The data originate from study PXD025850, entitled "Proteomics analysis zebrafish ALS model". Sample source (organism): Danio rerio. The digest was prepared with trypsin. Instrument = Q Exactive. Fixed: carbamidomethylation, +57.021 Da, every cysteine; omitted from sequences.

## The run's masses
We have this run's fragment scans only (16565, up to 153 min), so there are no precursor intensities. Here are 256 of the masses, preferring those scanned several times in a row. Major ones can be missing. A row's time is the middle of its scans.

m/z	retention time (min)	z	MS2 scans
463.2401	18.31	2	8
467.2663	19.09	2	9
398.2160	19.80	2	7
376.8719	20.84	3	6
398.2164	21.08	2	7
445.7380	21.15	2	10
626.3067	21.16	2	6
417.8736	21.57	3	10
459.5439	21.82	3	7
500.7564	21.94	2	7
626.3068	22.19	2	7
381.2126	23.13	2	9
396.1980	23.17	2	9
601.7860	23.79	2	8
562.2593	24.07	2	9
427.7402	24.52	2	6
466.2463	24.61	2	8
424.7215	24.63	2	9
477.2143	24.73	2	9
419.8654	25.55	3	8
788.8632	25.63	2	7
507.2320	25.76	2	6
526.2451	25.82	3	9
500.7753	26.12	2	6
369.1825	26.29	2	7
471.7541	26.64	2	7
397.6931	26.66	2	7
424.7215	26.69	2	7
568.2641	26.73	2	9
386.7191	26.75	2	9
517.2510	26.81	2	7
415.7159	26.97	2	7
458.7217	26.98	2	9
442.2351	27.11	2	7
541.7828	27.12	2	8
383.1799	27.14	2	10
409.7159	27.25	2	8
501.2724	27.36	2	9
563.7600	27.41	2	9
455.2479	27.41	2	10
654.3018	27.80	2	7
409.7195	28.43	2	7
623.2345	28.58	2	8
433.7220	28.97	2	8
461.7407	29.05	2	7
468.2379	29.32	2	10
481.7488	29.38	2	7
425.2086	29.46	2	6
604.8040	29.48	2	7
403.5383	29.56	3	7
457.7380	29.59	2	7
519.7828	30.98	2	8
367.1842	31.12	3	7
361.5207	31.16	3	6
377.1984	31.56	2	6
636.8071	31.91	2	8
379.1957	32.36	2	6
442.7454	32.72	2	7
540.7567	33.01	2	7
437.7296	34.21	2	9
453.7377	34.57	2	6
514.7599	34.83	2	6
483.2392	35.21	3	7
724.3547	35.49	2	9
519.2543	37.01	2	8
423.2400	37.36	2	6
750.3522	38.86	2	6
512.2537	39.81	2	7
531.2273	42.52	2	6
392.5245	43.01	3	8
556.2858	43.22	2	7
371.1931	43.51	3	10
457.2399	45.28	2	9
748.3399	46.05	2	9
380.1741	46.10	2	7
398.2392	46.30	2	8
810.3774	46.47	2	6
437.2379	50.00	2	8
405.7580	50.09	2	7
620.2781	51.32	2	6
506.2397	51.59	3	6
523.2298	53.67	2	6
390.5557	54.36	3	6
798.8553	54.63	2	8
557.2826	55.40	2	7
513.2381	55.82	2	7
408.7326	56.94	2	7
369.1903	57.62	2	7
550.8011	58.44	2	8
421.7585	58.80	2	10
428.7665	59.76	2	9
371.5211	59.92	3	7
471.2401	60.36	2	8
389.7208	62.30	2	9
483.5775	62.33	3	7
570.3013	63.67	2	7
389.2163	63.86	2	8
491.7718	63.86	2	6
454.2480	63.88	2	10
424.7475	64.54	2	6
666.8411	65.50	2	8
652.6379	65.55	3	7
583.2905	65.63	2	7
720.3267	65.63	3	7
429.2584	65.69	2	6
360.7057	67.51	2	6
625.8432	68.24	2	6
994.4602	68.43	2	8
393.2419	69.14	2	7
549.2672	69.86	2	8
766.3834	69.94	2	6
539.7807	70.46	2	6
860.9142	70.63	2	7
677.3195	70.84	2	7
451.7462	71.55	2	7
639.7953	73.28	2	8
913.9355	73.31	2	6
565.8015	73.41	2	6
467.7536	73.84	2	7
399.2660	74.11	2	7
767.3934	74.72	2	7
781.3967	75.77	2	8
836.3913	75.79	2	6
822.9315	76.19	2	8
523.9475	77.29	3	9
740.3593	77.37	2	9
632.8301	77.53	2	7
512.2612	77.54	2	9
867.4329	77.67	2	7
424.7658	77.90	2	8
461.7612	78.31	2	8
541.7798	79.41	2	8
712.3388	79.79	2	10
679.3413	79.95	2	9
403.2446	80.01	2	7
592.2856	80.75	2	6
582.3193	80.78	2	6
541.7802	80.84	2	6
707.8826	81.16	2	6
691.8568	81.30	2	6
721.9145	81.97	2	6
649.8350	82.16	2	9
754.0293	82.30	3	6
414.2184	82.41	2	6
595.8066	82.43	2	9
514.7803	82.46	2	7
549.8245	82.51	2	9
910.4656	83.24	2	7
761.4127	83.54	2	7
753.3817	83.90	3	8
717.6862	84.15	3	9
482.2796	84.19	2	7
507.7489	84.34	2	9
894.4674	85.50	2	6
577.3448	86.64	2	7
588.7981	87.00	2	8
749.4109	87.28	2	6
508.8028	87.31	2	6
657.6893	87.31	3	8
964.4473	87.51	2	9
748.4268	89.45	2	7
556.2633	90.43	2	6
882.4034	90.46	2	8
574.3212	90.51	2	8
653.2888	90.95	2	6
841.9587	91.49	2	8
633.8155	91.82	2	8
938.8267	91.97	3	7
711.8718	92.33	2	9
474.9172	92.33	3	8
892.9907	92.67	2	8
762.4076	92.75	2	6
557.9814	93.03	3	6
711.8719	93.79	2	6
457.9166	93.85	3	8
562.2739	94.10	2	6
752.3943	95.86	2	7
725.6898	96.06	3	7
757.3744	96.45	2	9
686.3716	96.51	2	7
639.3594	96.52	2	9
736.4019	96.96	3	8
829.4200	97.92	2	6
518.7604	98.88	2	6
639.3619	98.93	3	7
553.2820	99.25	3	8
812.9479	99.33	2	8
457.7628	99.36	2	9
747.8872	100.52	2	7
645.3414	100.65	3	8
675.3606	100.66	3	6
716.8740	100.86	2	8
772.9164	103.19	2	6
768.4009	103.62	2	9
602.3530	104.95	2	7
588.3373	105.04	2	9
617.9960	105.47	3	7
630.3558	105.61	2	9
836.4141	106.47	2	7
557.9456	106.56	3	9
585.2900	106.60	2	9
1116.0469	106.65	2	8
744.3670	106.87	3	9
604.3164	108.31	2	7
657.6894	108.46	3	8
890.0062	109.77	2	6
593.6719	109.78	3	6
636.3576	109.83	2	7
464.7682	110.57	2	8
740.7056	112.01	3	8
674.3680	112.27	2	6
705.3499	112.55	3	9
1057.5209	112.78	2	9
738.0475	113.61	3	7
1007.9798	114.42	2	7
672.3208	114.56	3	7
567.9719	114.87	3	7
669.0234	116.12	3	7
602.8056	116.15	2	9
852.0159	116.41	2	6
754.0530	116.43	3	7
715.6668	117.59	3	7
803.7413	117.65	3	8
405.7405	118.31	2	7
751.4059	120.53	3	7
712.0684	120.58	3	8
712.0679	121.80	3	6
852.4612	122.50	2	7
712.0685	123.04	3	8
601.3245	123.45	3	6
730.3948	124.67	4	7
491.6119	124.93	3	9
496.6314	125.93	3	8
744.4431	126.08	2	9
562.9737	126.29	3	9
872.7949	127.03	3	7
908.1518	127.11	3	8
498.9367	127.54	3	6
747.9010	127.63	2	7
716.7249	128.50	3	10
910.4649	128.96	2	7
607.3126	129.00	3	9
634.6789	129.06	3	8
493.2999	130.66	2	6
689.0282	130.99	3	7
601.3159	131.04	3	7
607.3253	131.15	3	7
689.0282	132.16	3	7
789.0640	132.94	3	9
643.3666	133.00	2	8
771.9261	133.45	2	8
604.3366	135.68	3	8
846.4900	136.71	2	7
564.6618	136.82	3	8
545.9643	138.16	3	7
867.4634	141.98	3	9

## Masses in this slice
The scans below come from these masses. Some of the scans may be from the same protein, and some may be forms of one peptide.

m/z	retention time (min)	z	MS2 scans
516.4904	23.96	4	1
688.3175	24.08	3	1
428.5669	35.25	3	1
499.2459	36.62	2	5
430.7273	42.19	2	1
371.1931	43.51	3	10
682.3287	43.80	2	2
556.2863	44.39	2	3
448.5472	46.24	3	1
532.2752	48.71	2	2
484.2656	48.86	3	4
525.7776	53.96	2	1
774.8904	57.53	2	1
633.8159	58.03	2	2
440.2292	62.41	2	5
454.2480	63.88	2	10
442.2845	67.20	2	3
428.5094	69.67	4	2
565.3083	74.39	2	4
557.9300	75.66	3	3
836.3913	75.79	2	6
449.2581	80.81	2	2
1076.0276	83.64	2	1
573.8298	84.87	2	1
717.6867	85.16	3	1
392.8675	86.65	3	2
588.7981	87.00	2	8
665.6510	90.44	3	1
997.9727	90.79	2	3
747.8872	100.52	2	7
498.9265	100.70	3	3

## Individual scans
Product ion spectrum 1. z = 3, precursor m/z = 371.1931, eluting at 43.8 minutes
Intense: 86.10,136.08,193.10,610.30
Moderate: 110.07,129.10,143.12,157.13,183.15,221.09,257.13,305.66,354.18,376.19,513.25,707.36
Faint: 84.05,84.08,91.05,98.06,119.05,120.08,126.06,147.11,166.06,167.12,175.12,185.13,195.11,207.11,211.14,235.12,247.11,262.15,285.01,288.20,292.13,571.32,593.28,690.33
Top candidate: GYALPPHNSR, 99%
Source protein: creatine kinase (ckma, A2BHA3)
Fragment assignments: 175.12 y1, 262.15 y2, 376.19 y3, 513.25 y4, 257.13 y4++, 610.30 y5, 305.66 y5++, 707.36 y6, 354.18 y6++, 221.09 b2, 292.13 b3, 593.28 y5-NH3, 690.33 y6-NH3, 193.10 a2, 157.13 internal AL-CO, 167.12 internal PP-CO, 183.15 internal LP-CO, 185.13 internal AL, 195.11 internal PP, 211.14 internal LP, 235.12 internal PH, 86.10 Imm-L/I, 110.07 Imm-H, 136.08 Imm-Y

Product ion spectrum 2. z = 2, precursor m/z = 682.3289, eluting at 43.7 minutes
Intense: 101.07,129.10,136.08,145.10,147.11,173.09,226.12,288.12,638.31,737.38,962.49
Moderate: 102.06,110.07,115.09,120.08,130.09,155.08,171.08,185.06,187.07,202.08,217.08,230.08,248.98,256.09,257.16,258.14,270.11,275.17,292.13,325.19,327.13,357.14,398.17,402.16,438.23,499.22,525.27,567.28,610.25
Top candidate: TADNPQVAEYQK, 99%
Source protein: Hypoxia up-regulated protein 1 (hyou1, Q7ZUW2)
Fragment assignments: 147.11 y1, 275.17 y2, 438.23 y3, 567.28 y4, 638.31 y5, 737.38 y6, 962.49 y8, 173.09 b2, 288.12 b3, 402.16 b4, 499.22 b5, 129.10 y1-H2O, 130.09 y1-NH3, 257.16 y2-H2O, 258.14 y2-NH3, 155.08 b2-H2O, 270.11 b3-H2O, 610.25 b6-NH3, 145.10 a2, 187.07 internal AD, 202.08 internal DN-CO, 226.12 internal PQ, 230.08 internal DN, 292.13 internal YQ, 325.19 internal PQV, 327.13 internal DNP, 398.17 internal ADNP, 525.27 internal PQVAE, 101.07 Imm-Q, 102.06 Imm-E, 136.08 Imm-Y

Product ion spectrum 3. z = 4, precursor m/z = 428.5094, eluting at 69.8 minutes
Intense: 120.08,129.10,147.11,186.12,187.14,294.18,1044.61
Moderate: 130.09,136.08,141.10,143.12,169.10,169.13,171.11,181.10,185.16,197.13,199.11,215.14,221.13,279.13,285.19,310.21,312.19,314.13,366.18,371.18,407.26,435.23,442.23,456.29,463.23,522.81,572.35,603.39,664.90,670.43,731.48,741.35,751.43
Top candidate: APTIVGKPTDKPVLFK, 99%
Source protein: Dolichyl-diphosphooligosaccharide--protein glycosyltransferase 48 kDa subunit (ddost, Q6NYS8)
Fragment assignments: 147.11 y1, 294.18 y2, 407.26 y3, 603.39 y5, 731.48 y6, 1044.61 y9, 522.81 y9++, 664.90 y12++, 169.10 b2, 129.10 y1-H2O, 130.09 y1-NH3, 141.10 a2, 285.19 internal VGK, 310.21 internal PVL, 312.19 internal PTI, 314.13 internal PTD, 442.23 internal KPTD, 120.08 Imm-F

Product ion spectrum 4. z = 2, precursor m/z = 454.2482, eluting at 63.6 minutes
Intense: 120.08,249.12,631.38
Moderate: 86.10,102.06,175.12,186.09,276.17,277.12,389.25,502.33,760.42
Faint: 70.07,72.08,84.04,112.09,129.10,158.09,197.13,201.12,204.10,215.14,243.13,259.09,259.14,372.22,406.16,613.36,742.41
Top candidate: FEEILTR, 99%
Source protein: creatine kinase (ckma, A2BHA3)
Fragment assignments: 175.12 y1, 276.17 y2, 389.25 y3, 502.33 y4, 631.38 y5, 760.42 y6, 277.12 b2, 406.16 b3, 158.09 y1-NH3, 259.14 y2-NH3, 372.22 y3-NH3, 613.36 y5-H2O, 742.41 y6-H2O, 249.12 a2, 197.13 internal LT-H2O, 215.14 internal LT, 243.13 internal EI, 259.09 internal EE, 84.04 Imm-E-H2O, 86.10 Imm-L/I, 102.06 Imm-E, 112.09 Imm-R-NH3, 120.08 Imm-F

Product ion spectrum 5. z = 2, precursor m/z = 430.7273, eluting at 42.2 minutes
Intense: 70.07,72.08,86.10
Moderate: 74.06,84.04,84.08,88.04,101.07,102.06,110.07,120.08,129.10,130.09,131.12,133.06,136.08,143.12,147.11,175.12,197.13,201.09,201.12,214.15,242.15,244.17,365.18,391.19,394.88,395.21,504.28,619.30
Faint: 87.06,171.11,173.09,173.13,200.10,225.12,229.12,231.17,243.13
Top candidate: LQDLTDR, 90%
Source protein: Hypoxia up-regulated protein 1 (hyou1, Q7ZUW2)
Fragment assignments: 175.12 y1, 391.19 y3, 504.28 y4, 619.30 y5, 242.15 b2, 365.18 y6-H2O++, 225.12 b2-NH3, 214.15 a2, 74.06 Imm-T, 84.04 Imm-Q-NH3, 86.10 Imm-L/I, 88.04 Imm-D, 101.07 Imm-Q

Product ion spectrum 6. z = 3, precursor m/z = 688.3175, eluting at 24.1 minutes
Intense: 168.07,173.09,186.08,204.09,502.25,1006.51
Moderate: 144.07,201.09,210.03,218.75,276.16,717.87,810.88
Top candidate: AENQGETESEKTEKPEEK, 90%
Source protein: Hypoxia up-regulated protein 1 (hyou1, Q7ZUW2)
Fragment assignments: 276.16 y2, 502.25 y4, 717.87 y12++, 810.88 y14++, 201.09 b2, 173.09 a2

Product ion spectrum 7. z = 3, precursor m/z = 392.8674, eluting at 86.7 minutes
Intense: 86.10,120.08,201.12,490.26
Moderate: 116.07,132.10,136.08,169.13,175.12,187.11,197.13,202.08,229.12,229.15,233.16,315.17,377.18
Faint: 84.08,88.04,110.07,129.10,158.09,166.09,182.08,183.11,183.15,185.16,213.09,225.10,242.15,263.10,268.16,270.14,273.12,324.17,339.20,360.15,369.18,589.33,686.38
Top candidate: DLFDPVISDR, 99%
Source protein: creatine kinase (ckma, A2BHA3)
Fragment assignments: 175.12 y1, 377.18 y3, 490.26 y4, 589.33 y5, 686.38 y6, 229.12 b2, 158.09 y1-NH3, 273.12 y2-NH3, 360.15 y3-NH3, 88.04 a1, 201.12 a2, 169.13 internal PV-CO, 197.13 internal PV, 213.09 internal DP, 263.10 internal FD, 86.10 Imm-L/I, 120.08 Imm-F

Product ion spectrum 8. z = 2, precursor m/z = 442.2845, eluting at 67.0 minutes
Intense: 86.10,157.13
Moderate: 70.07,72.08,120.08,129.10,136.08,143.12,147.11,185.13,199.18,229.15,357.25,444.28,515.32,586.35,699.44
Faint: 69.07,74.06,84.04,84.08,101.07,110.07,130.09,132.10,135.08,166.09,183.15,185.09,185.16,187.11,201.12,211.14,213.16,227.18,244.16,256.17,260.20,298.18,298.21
Top candidate: ALIAASPLK, 99%
Source protein: Succinate--CoA ligase [ADP-forming] subunit beta, mitochondrial (sucla2, Q6PBI0)
Fragment assignments: 147.11 y1, 260.20 y2, 357.25 y3, 444.28 y4, 515.32 y5, 586.35 y6, 699.44 y7, 185.13 b2, 298.21 b3, 129.10 y1-H2O, 130.09 y1-NH3, 157.13 a2, 183.15 internal PL-CO, 185.09 internal SP, 199.18 internal LI-CO, 211.14 internal PL, 227.18 internal LI, 256.17 internal IAA, 298.18 internal SPL, 70.07 Imm-P, 84.08 Imm-K-NH3, 86.10 Imm-L/I

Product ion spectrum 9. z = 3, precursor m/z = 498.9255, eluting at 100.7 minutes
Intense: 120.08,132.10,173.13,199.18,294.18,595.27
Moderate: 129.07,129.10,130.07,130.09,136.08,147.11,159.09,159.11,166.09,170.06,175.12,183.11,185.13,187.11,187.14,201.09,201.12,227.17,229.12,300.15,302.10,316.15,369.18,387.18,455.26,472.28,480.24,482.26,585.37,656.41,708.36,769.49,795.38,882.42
Top candidate: LSVEALSSLDGEFK, 99%
Source protein: creatine kinase (ckma, A2BHA3)
Fragment assignments: 147.11 y1, 294.18 y2, 480.24 y4, 595.27 y5, 708.36 y6, 795.38 y7, 882.42 y8, 201.12 b2, 129.10 y1-H2O, 130.09 y1-NH3, 183.11 b2-H2O, 482.26 b5-H2O, 173.13 a2, 159.11 internal SV-CO, 185.13 internal AL, 187.11 internal SV, 201.09 internal EA, 229.12 internal VE, 300.15 internal VEA, 302.10 internal DGE, 316.15 internal SVE, 387.18 internal SVEA, 120.08 Imm-F

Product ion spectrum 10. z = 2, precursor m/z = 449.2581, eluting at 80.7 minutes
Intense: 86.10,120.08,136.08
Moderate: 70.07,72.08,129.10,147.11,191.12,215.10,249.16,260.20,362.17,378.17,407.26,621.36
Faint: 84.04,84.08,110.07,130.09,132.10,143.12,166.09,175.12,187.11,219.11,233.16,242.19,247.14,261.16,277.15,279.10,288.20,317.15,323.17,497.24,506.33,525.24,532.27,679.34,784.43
Top candidate: LYDVFIK, 99%
Source protein: Succinate--CoA ligase [ADP-forming] subunit beta, mitochondrial (sucla2, Q6PBI0)
Fragment assignments: 147.11 y1, 260.20 y2, 407.26 y3, 506.33 y4, 621.36 y5, 784.43 y6, 277.15 b2, 129.10 y1-H2O, 130.09 y1-NH3, 242.19 y2-H2O, 249.16 a2, 187.11 internal DV-CO, 215.10 internal DV, 233.16 internal FI-CO, 247.14 internal VF, 261.16 internal FI, 279.10 internal YD, 362.17 internal DVF, 378.17 internal YDV, 525.24 internal YDVF, 72.08 Imm-V, 84.08 Imm-K-NH3, 86.10 Imm-L/I, 120.08 Imm-F, 136.08 Imm-Y

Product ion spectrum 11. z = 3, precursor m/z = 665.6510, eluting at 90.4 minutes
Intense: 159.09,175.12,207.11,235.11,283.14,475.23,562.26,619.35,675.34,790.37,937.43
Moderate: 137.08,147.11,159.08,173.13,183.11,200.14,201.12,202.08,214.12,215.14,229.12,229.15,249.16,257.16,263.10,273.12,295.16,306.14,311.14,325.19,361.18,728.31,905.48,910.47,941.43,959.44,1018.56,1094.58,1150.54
Top candidate: GTGGVDTASVGGVFDISNADR, 99%
Source protein: creatine kinase (ckma, A2BHA3)
Fragment assignments: 175.12 y1, 361.18 y3, 475.23 y4, 562.26 y5, 675.34 y6, 790.37 y7, 937.43 y8, 1150.54 y11, 159.08 b2, 273.12 b4, 959.44 b12, 728.31 b9-H2O, 941.43 b12-H2O, 173.13 internal IS-CO, 183.11 internal IS-H2O, 201.12 internal IS, 202.08 internal SN, 214.12 internal GGV, 229.12 internal DI, 235.11 internal FD-CO, 263.10 internal FD

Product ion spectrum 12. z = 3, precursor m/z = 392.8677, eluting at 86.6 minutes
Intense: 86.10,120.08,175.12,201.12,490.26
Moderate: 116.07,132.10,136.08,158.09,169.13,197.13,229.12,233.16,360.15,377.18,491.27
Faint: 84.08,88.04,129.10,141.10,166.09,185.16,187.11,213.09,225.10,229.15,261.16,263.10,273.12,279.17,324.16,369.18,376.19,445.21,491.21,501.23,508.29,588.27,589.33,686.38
Same precursor as scan 7 and at about the same time. The peaks in common include scan 7's b2, y1, y3, y4, y5 and y6.
Top candidate: DLFDPVISDR, 99%
Source protein: creatine kinase (ckma, A2BHA3)
Fragment assignments: 175.12 y1, 377.18 y3, 490.26 y4, 589.33 y5, 686.38 y6, 229.12 b2, 376.19 b3, 491.21 b4, 588.27 b5, 158.09 y1-NH3, 273.12 y2-NH3, 360.15 y3-NH3, 88.04 a1, 201.12 a2, 169.13 internal PV-CO, 197.13 internal PV, 213.09 internal DP, 233.16 internal LF-CO, 261.16 internal LF, 263.10 internal FD, 86.10 Imm-L/I, 120.08 Imm-F

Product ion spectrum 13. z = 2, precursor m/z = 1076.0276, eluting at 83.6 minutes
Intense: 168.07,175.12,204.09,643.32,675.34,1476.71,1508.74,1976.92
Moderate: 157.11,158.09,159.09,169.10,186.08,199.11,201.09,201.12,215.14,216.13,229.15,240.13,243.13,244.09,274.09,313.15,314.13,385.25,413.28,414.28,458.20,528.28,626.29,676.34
Top candidate: RGTGGVDTASVGGVFDISNADR, 60%
Source protein: creatine kinase (ckma, A2BHA3), if the peptide is right
Fragment assignments: 175.12 y1, 675.34 y6, 1508.74 y15, 528.28 b6, 643.32 b7, 1476.71 b16, 1976.92 b21, 157.11 y1-H2O, 158.09 y1-NH3, 458.20 y4-NH3, 626.29 b7-NH3, 201.12 internal IS

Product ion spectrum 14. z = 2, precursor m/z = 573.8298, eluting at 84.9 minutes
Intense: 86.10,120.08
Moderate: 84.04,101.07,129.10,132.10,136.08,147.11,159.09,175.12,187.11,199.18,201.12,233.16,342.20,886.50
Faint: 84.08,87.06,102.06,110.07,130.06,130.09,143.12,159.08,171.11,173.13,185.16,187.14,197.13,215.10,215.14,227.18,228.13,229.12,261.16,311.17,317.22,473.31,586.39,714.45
Top candidate: LFGDGALGVAVK, 99%
Source protein: Hypoxia up-regulated protein 1 (hyou1, Q7ZUW2)
Fragment assignments: 147.11 y1, 317.22 y3, 473.31 y5, 586.39 y6, 714.45 y8, 886.50 y10, 261.16 b2, 129.10 y1-H2O, 130.09 y1-NH3, 233.16 a2, 143.12 internal LG-CO, 171.11 internal LG, 228.13 internal GVA, 84.08 Imm-K-NH3, 86.10 Imm-L/I, 120.08 Imm-F

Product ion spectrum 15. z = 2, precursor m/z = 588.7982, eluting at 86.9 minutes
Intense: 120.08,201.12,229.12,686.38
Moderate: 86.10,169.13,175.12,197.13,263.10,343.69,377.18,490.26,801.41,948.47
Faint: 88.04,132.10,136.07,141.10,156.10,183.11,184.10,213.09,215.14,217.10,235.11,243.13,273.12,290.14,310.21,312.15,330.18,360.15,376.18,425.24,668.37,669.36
Same neutral mass as scan 12, in a different charge state and at about the same time. Shared peaks include that scan's b2, b3, y1, y3, y4 and y6.
Top candidate: DLFDPVISDR, 99%
Source protein: creatine kinase (ckma, A2BHA3)
Fragment assignments: 175.12 y1, 290.14 y2, 377.18 y3, 490.26 y4, 686.38 y6, 343.69 y6++, 801.41 y7, 948.47 y8, 229.12 b2, 376.18 b3, 273.12 y2-NH3, 360.15 y3-NH3, 668.37 y6-H2O, 669.36 y6-NH3, 88.04 a1, 201.12 a2, 169.13 internal PV-CO, 197.13 internal PV, 213.09 internal DP, 235.11 internal FD-CO, 263.10 internal FD, 310.21 internal PVI, 312.15 internal DPV, 425.24 internal DPVI, 86.10 Imm-L/I, 120.08 Imm-F

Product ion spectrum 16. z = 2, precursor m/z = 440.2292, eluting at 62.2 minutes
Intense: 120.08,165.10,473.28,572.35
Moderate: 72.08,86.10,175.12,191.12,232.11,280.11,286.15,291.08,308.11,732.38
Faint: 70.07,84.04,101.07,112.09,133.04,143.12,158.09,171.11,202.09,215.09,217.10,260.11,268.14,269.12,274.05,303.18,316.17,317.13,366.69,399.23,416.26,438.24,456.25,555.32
Top candidate: FCVGLQR, 99%
Source protein: creatine kinase (ckma, A2BHA3)
Fragment assignments: 175.12 y1, 303.18 y2, 416.26 y3, 473.28 y4, 572.35 y5, 732.38 y6, 366.69 y6++, 308.11 b2, 158.09 y1-NH3, 286.15 y2-NH3, 399.23 y3-NH3, 456.25 y4-NH3, 555.32 y5-NH3, 280.11 a2, 143.12 internal GL-CO, 171.11 internal GL, 232.11 internal CV-CO, 260.11 internal CV, 317.13 internal CVG, 72.08 Imm-V, 84.04 Imm-Q-NH3, 86.10 Imm-L/I, 101.07 Imm-Q, 112.09 Imm-R-NH3, 120.08 Imm-F, 133.04 Imm-C(cam)

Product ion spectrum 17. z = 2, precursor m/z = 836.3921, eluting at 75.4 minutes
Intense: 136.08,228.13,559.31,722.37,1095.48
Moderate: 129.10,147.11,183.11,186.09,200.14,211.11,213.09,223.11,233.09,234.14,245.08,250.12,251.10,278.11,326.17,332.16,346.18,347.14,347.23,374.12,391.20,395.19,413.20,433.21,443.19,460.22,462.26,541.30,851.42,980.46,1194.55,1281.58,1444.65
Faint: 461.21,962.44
Top candidate: LNYSVDEEYPDLSK, 99%
Source protein: creatine kinase (ckma, A2BHA3)
Fragment assignments: 147.11 y1, 234.14 y2, 347.23 y3, 462.26 y4, 559.31 y5, 722.37 y6, 851.42 y7, 980.46 y8, 1095.48 y9, 1194.55 y10, 1281.58 y11, 1444.65 y12, 228.13 b2, 391.20 b3, 129.10 y1-H2O, 541.30 y5-H2O, 211.11 b2-NH3, 460.22 b4-H2O, 461.21 b4-NH3, 200.14 a2, 213.09 internal PD, 223.11 internal YS-CO, 233.09 internal YS-H2O, 245.08 internal DE, 250.12 internal NY-CO, 251.10 internal YS, 278.11 internal NY, 326.17 internal PDL, 374.12 internal DEE, 413.20 internal PDLS, 136.08 Imm-Y

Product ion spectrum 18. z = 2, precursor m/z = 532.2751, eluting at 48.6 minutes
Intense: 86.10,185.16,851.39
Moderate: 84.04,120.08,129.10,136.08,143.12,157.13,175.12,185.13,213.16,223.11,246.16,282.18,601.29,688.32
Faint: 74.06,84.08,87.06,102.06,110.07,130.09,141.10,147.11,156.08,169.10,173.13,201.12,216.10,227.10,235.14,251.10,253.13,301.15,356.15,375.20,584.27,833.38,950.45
Top candidate: IVYSPEEAR, 99%
Source protein: Succinate--CoA ligase [ADP-forming] subunit beta, mitochondrial (sucla2, Q6PBI0)
Fragment assignments: 175.12 y1, 246.16 y2, 375.20 y3, 601.29 y5, 301.15 y5++, 688.32 y6, 851.39 y7, 950.45 y8, 213.16 b2, 584.27 y5-NH3, 833.38 y7-H2O, 185.16 a2, 223.11 internal YS-CO, 227.10 internal PE, 251.10 internal YS, 356.15 internal PEE, 84.04 Imm-E-H2O, 86.10 Imm-L/I, 102.06 Imm-E, 136.08 Imm-Y

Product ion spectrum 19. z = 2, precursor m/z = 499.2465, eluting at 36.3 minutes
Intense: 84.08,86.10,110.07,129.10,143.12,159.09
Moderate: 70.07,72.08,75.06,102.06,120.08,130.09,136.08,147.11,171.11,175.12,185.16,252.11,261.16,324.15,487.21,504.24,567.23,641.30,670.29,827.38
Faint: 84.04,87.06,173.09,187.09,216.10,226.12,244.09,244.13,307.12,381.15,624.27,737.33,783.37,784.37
Top candidate: GIWHNENK, 99%
Source protein: creatine kinase (ckma, A2BHA3)
Fragment assignments: 147.11 y1, 261.16 y2, 504.24 y4, 641.30 y5, 827.38 y6, 171.11 b2, 737.33 b6, 129.10 y1-H2O, 130.09 y1-NH3, 244.13 y2-NH3, 487.21 y4-NH3, 624.27 y5-NH3, 143.12 a2, 216.10 internal NE-CO, 244.09 internal NE, 252.11 internal HN, 324.15 internal WH, 381.15 internal HNE, 567.23 internal WHNE, 84.04 Imm-E-H2O, 84.08 Imm-K-NH3, 86.10 Imm-L/I, 87.06 Imm-N, 102.06 Imm-E, 110.07 Imm-H, 159.09 Imm-W

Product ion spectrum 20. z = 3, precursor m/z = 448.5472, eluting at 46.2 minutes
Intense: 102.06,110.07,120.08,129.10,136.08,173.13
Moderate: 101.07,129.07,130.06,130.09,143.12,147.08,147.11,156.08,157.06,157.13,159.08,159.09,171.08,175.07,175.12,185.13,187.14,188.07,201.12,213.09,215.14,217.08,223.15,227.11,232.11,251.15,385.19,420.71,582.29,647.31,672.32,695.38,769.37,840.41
Top candidate: SSETVAPSHSWR, 90%
Source protein: Survival of motor neuron-related-splicing factor 30 (smndc1, Q7ZV80)
Fragment assignments: 175.12 y1, 769.37 y6, 385.19 y6++, 840.41 y7, 420.71 y7++, 175.07 b2, 672.32 b7, 157.06 b2-H2O, 147.08 a2, 102.06 Imm-E, 110.07 Imm-H, 159.09 Imm-W

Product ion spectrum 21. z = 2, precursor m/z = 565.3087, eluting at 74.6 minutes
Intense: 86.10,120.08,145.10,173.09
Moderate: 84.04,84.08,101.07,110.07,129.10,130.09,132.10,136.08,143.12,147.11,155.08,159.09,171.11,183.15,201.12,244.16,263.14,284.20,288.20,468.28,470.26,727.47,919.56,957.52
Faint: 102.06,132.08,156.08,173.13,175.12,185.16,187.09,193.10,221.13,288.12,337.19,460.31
Top candidate: TADDPGLSLIK, 99%
Source protein: Dolichyl-diphosphooligosaccharide--protein glycosyltransferase 48 kDa subunit (ddost, Q6NYS8)
Fragment assignments: 147.11 y1, 460.31 y4, 727.47 y7, 957.52 y9, 173.09 b2, 288.12 b3, 129.10 y1-H2O, 130.09 y1-NH3, 470.26 y9-H2O++, 155.08 b2-H2O, 145.10 a2, 143.12 internal GL-CO, 171.11 internal GL, 173.13 internal LS-CO, 201.12 internal LS, 468.28 internal PGLSL, 84.08 Imm-K-NH3, 86.10 Imm-L/I

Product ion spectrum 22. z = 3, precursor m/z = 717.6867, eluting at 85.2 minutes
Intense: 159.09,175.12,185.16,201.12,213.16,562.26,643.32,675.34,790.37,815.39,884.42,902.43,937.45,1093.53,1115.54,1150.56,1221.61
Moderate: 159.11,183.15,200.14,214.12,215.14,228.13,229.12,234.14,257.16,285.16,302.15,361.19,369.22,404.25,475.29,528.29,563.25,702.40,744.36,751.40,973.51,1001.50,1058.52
Relative to scan 11, this peptide measures about 156.11 Da heavier. Recurring here: that scan's y1, y3, y5, y6, y7, y8 and y11. Moved by the same mass: that scan's b12 to 1115.54 (b13 here).
Top candidate: RGTGGVDTASVGGVFDISNADR, 99%
Source protein: creatine kinase (ckma, A2BHA3)
Fragment assignments: 175.12 y1, 361.19 y3, 562.26 y5, 675.34 y6, 790.37 y7, 937.45 y8, 1093.53 y10, 1150.56 y11, 528.29 b6, 643.32 b7, 744.36 b8, 815.39 b9, 902.43 b10, 1001.50 b11, 1058.52 b12, 1115.54 b13, 884.42 b10-H2O, 973.51 a11, 201.12 internal IS, 214.12 internal GGV, 229.12 internal DI

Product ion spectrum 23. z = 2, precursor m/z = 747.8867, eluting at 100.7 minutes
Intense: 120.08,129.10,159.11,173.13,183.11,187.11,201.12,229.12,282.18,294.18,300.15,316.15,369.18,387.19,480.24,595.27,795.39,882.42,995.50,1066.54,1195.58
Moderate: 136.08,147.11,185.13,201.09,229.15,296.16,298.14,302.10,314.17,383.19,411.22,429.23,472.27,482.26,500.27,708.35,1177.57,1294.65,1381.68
The same neutral mass as scan 9, at another charge and at about the same time. The peaks in common include scan 9's b2, y1, y2, y4, y5, y6, y7 and y8.
Top candidate: LSVEALSSLDGEFK, 99%
Source protein: creatine kinase (ckma, A2BHA3)
Fragment assignments: 147.11 y1, 294.18 y2, 480.24 y4, 595.27 y5, 708.35 y6, 795.39 y7, 882.42 y8, 995.50 y9, 1066.54 y10, 1195.58 y11, 1294.65 y12, 1381.68 y13, 201.12 b2, 429.23 b4, 500.27 b5, 129.10 y1-H2O, 1177.57 y11-H2O, 183.11 b2-H2O, 282.18 b3-H2O, 411.22 b4-H2O, 482.26 b5-H2O, 173.13 a2, 472.27 a5, 159.11 internal SV-CO, 185.13 internal AL, 187.11 internal SV, 201.09 internal EA, 229.12 internal VE, 296.16 internal EAL-H2O, 298.14 internal SVE-H2O, 300.15 internal VEA, 302.10 internal DGE, 314.17 internal EAL, 316.15 internal SVE, 387.19 internal SVEA, 120.08 Imm-F

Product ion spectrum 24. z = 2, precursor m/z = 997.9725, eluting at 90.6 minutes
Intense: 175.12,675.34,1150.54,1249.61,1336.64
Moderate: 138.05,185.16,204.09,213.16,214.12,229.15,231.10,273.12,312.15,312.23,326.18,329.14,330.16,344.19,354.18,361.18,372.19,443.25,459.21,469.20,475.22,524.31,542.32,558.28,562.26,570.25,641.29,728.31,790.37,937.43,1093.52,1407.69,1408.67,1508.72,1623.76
The same neutral mass as scan 11, at another charge and at about the same time. Shared peaks include that scan's y1, y3, y4, y5, y6, y7, y8 and y11.
Top candidate: GTGGVDTASVGGVFDISNADR, 99%
Source protein: creatine kinase (ckma, A2BHA3)
Fragment assignments: 175.12 y1, 361.18 y3, 475.22 y4, 562.26 y5, 675.34 y6, 790.37 y7, 937.43 y8, 1093.52 y10, 1150.54 y11, 1249.61 y12, 1336.64 y13, 1407.69 y14, 1508.72 y15, 1623.76 y16, 273.12 b4, 372.19 b5, 354.18 b5-H2O, 469.20 b6-H2O, 570.25 b7-H2O, 641.29 b8-H2O, 728.31 b9-H2O, 344.19 a5, 214.12 internal GGV, 329.14 internal GGVD

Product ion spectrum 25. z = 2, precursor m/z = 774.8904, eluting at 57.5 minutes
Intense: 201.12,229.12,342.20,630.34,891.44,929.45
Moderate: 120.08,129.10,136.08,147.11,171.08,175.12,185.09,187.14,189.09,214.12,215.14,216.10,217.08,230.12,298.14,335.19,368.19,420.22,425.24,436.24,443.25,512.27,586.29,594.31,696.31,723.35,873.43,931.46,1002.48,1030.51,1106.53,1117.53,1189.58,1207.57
Top candidate: DLLTSQPAEGTTSTK, 99%
Source protein: Survival of motor neuron-related-splicing factor 30 (smndc1, Q7ZV80)
Fragment assignments: 147.11 y1, 335.19 y3, 436.24 y4, 594.31 y6, 723.35 y7, 891.44 y9, 1106.53 y11, 1207.57 y12, 229.12 b2, 342.20 b3, 443.25 b4, 129.10 y1-H2O, 873.43 y9-H2O, 1002.48 y10-NH3, 1189.58 y12-H2O, 425.24 b4-H2O, 512.27 b5-H2O, 201.12 a2, 171.08 internal TS-H2O, 187.14 internal LT-CO, 189.09 internal TS, 215.14 internal LT, 216.10 internal SQ, 298.14 internal PAE

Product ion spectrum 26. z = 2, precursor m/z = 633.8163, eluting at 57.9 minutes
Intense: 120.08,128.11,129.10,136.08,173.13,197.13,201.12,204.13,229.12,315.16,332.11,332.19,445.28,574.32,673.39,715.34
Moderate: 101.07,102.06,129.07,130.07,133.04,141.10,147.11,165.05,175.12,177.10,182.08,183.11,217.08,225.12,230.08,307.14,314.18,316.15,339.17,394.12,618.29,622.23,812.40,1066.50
Top candidate: VTDDYVEIQGK, 99%
Source protein: Alpha-crystallin A chain isoform X1 (cryaa, A0AC58J9L9)
Fragment assignments: 147.11 y1, 204.13 y2, 332.19 y3, 445.28 y4, 574.32 y5, 673.39 y6, 1066.50 y9, 201.12 b2, 316.15 b3, 129.10 y1-H2O, 314.18 y3-H2O, 315.16 y3-NH3, 183.11 b2-H2O, 173.13 a2, 217.08 internal TD, 229.12 internal VE, 332.11 internal TDD, 394.12 internal DDY, 101.07 Imm-Q, 102.06 Imm-E, 136.08 Imm-Y

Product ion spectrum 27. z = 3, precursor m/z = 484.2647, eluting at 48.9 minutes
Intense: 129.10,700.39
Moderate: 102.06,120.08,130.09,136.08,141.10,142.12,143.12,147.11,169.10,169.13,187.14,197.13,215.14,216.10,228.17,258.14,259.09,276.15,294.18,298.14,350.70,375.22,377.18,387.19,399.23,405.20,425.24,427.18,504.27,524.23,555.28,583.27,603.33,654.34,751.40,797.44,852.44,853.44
Top candidate: VKPAEEPPVVEEK, 99%
Source protein: Hypoxia up-regulated protein 1 (hyou1, Q7ZUW2)
Fragment assignments: 147.11 y1, 276.15 y2, 405.20 y3, 504.27 y4, 603.33 y5, 700.39 y6, 350.70 y6++, 797.44 y7, 399.23 y7++, 228.17 b2, 654.34 b6, 751.40 b7, 129.10 y1-H2O, 130.09 y1-NH3, 258.14 y2-H2O, 387.19 y3-H2O, 294.18 internal PPV, 298.14 internal PAE, 425.24 internal PVVE, 427.18 internal PAEE, 524.23 internal PAEEP, 102.06 Imm-E

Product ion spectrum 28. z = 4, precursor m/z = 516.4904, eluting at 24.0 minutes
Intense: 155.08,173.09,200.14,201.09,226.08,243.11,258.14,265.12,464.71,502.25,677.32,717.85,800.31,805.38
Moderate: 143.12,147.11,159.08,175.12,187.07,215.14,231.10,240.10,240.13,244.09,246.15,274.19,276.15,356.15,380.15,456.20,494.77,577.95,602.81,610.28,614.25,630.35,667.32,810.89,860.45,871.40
The same neutral mass as scan 6, at another charge and at about the same time. Recurring here: that scan's b2, y2, y4, y12++ and y14++.
Top candidate: AENQGETESEKTEKPEEK, 99%
Source protein: Hypoxia up-regulated protein 1 (hyou1, Q7ZUW2)
Fragment assignments: 147.11 y1, 276.15 y2, 502.25 y4, 630.35 y5, 860.45 y7, 494.77 y8++, 602.81 y10++, 667.32 y11++, 717.85 y12++, 810.89 y14++, 201.09 b2, 258.14 y2-H2O, 173.09 a2, 356.15 internal PEE

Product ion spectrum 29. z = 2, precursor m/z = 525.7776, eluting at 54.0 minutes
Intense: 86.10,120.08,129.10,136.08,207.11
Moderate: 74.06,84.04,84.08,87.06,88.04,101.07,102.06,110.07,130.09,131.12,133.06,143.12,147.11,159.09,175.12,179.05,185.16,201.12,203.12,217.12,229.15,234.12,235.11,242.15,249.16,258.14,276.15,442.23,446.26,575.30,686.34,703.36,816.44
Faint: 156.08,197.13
Top candidate: AYLQEAVEK, 99%
Source protein: Cholesteryl ester transfer protein (cetp, Q5U3E2)
Fragment assignments: 147.11 y1, 276.15 y2, 446.26 y4, 575.30 y5, 703.36 y6, 816.44 y7, 235.11 b2, 129.10 y1-H2O, 130.09 y1-NH3, 258.14 y2-H2O, 686.34 y6-NH3, 207.11 a2, 242.15 internal LQ, 442.23 internal LQEA, 84.04 Imm-E-H2O, 84.08 Imm-K-NH3, 86.10 Imm-L/I, 101.07 Imm-Q, 102.06 Imm-E, 136.08 Imm-Y

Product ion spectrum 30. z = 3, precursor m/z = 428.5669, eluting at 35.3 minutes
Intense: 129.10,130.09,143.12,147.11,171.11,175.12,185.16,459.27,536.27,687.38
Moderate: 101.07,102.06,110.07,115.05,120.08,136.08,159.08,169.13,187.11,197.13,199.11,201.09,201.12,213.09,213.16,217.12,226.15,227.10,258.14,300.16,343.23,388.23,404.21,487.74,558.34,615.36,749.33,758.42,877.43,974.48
Top candidate: VIPPKTEDGAEK, 99%
Source protein: Hypoxia up-regulated protein 1 (hyou1, Q7ZUW2)
Fragment assignments: 147.11 y1, 404.21 y4, 749.33 y7, 877.43 y8, 974.48 y9, 487.74 y9++, 536.27 y10++, 213.16 b2, 129.10 y1-H2O, 130.09 y1-NH3, 258.14 y2-H2O, 185.16 a2, 102.06 Imm-E
Further peaks fit a co-eluting peptide: VAEVAAAAR [z=2] - 171.11 b2, 175.12 y1, 300.16 b3, 388.23 y4, 459.27 y5, 558.34 y6, 687.38 y7, 758.42 y8

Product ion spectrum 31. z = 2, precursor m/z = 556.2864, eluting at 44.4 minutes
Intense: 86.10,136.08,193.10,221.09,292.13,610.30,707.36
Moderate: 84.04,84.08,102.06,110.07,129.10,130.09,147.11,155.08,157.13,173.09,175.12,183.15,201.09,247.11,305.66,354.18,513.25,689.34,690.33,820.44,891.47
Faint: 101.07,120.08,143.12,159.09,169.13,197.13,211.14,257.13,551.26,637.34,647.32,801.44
The same neutral mass as scan 1, at another charge. Recurring here: scan 1's b2, b3, y1, y4, y5, y5++, y6 and y6++.
Top candidate: GYALPPHNSR, 99%
Source protein: creatine kinase (ckma, A2BHA3)
Fragment assignments: 175.12 y1, 513.25 y4, 610.30 y5, 305.66 y5++, 707.36 y6, 354.18 y6++, 820.44 y7, 891.47 y8, 221.09 b2, 292.13 b3, 689.34 y6-H2O, 690.33 y6-NH3, 193.10 a2, 183.15 internal LP-CO, 211.14 internal LP, 86.10 Imm-L/I, 110.07 Imm-H, 136.08 Imm-Y

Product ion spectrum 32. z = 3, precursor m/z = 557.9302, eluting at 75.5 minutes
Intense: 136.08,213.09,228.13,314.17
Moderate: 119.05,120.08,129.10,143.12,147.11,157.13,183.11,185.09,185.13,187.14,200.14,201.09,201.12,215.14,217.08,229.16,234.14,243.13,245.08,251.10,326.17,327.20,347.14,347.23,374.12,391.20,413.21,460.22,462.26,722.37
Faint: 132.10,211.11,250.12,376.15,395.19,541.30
The same neutral mass as scan 17, in a different charge state and at about the same time. The peaks in common include scan 17's b2, b3, y1, y2, y3, y4 and y6.
Top candidate: LNYSVDEEYPDLSK, 99%
Source protein: creatine kinase (ckma, A2BHA3)
Fragment assignments: 147.11 y1, 234.14 y2, 347.23 y3, 462.26 y4, 722.37 y6, 228.13 b2, 391.20 b3, 129.10 y1-H2O, 541.30 y5-H2O, 211.11 b2-NH3, 460.22 b4-H2O, 200.14 a2, 183.11 internal LS-H2O, 185.09 internal PD-CO, 201.12 internal LS, 213.09 internal PD, 217.08 internal DE-CO, 245.08 internal DE, 251.10 internal YS, 326.17 internal PDL, 374.12 internal DEE, 376.15 internal YPD, 136.08 Imm-Y

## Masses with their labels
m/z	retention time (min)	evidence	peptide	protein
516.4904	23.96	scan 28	AENQGETESEKTEKPEEK	hyou1
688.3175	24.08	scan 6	AENQGETESEKTEKPEEK	hyou1
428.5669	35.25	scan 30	VIPPKTEDGAEK	hyou1
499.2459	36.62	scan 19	GIWHNENK	ckma
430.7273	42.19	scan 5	LQDLTDR	hyou1
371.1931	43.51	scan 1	GYALPPHNSR	ckma
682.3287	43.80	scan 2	TADNPQVAEYQK	hyou1
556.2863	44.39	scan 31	GYALPPHNSR	ckma
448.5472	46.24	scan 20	SSETVAPSHSWR	smndc1
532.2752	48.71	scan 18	IVYSPEEAR	sucla2
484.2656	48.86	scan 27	VKPAEEPPVVEEK	hyou1
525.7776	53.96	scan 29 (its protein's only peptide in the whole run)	AYLQEAVEK	cetp (rests on one peptide)
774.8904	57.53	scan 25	DLLTSQPAEGTTSTK	smndc1
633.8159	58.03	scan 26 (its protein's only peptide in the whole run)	VTDDYVEIQGK	cryaa (rests on one peptide)
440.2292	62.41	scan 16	FCVGLQR	ckma
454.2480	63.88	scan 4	FEEILTR	ckma
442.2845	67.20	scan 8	ALIAASPLK	sucla2
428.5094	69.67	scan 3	APTIVGKPTDKPVLFK	ddost
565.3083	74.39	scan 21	TADDPGLSLIK	ddost
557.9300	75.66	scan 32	LNYSVDEEYPDLSK	ckma
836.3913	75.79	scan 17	LNYSVDEEYPDLSK	ckma
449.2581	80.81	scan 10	LYDVFIK	sucla2
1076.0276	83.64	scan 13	RGTGGVDTASVGGVFDISNADR (uncertain)	ckma, if the peptide is right
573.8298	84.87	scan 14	LFGDGALGVAVK	hyou1
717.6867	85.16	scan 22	RGTGGVDTASVGGVFDISNADR	ckma
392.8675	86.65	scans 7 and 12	DLFDPVISDR	ckma
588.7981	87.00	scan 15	DLFDPVISDR	ckma
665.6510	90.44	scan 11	GTGGVDTASVGGVFDISNADR	ckma
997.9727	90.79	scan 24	GTGGVDTASVGGVFDISNADR	ckma
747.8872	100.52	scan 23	LSVEALSSLDGEFK	ckma
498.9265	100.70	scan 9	LSVEALSSLDGEFK	ckma

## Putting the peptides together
- Scans 1, 4, 7, 9, 11, 12, 15, 16, 17, 19, 22, 23, 24, 31 and 32: 9 peptides of creatine kinase (ckma, A2BHA3). These scans cover residues 12-25, 87-96, 139-148, 157-170, 216-223, 253-259, 308-314 and 320-341 of its 381 residues. Scan 13 may belong here too.
- Scans 2, 5, 6, 14, 27, 28 and 30: 6 peptides of Hypoxia up-regulated protein 1 (hyou1, Q7ZUW2). These scans cover residues 72-83, 99-110, 639-656, 704-710 and 922-946 of its 980 residues.
- Scans 3 and 21: 2 peptides of Dolichyl-diphosphooligosaccharide--protein glycosyltransferase 48 kDa subunit (ddost, Q6NYS8). These scans cover residues 63-73 and 168-183 of its 441 residues.
- Scans 8, 10 and 18: 3 peptides of Succinate--CoA ligase [ADP-forming] subunit beta, mitochondrial (sucla2, Q6PBI0). These scans cover residues 124-132, 246-252 and 421-429 of its 466 residues.
- Scans 20 and 25: 2 peptides of Survival of motor neuron-related-splicing factor 30 (smndc1, Q7ZV80). These scans cover residues 48-74 of its 237 residues.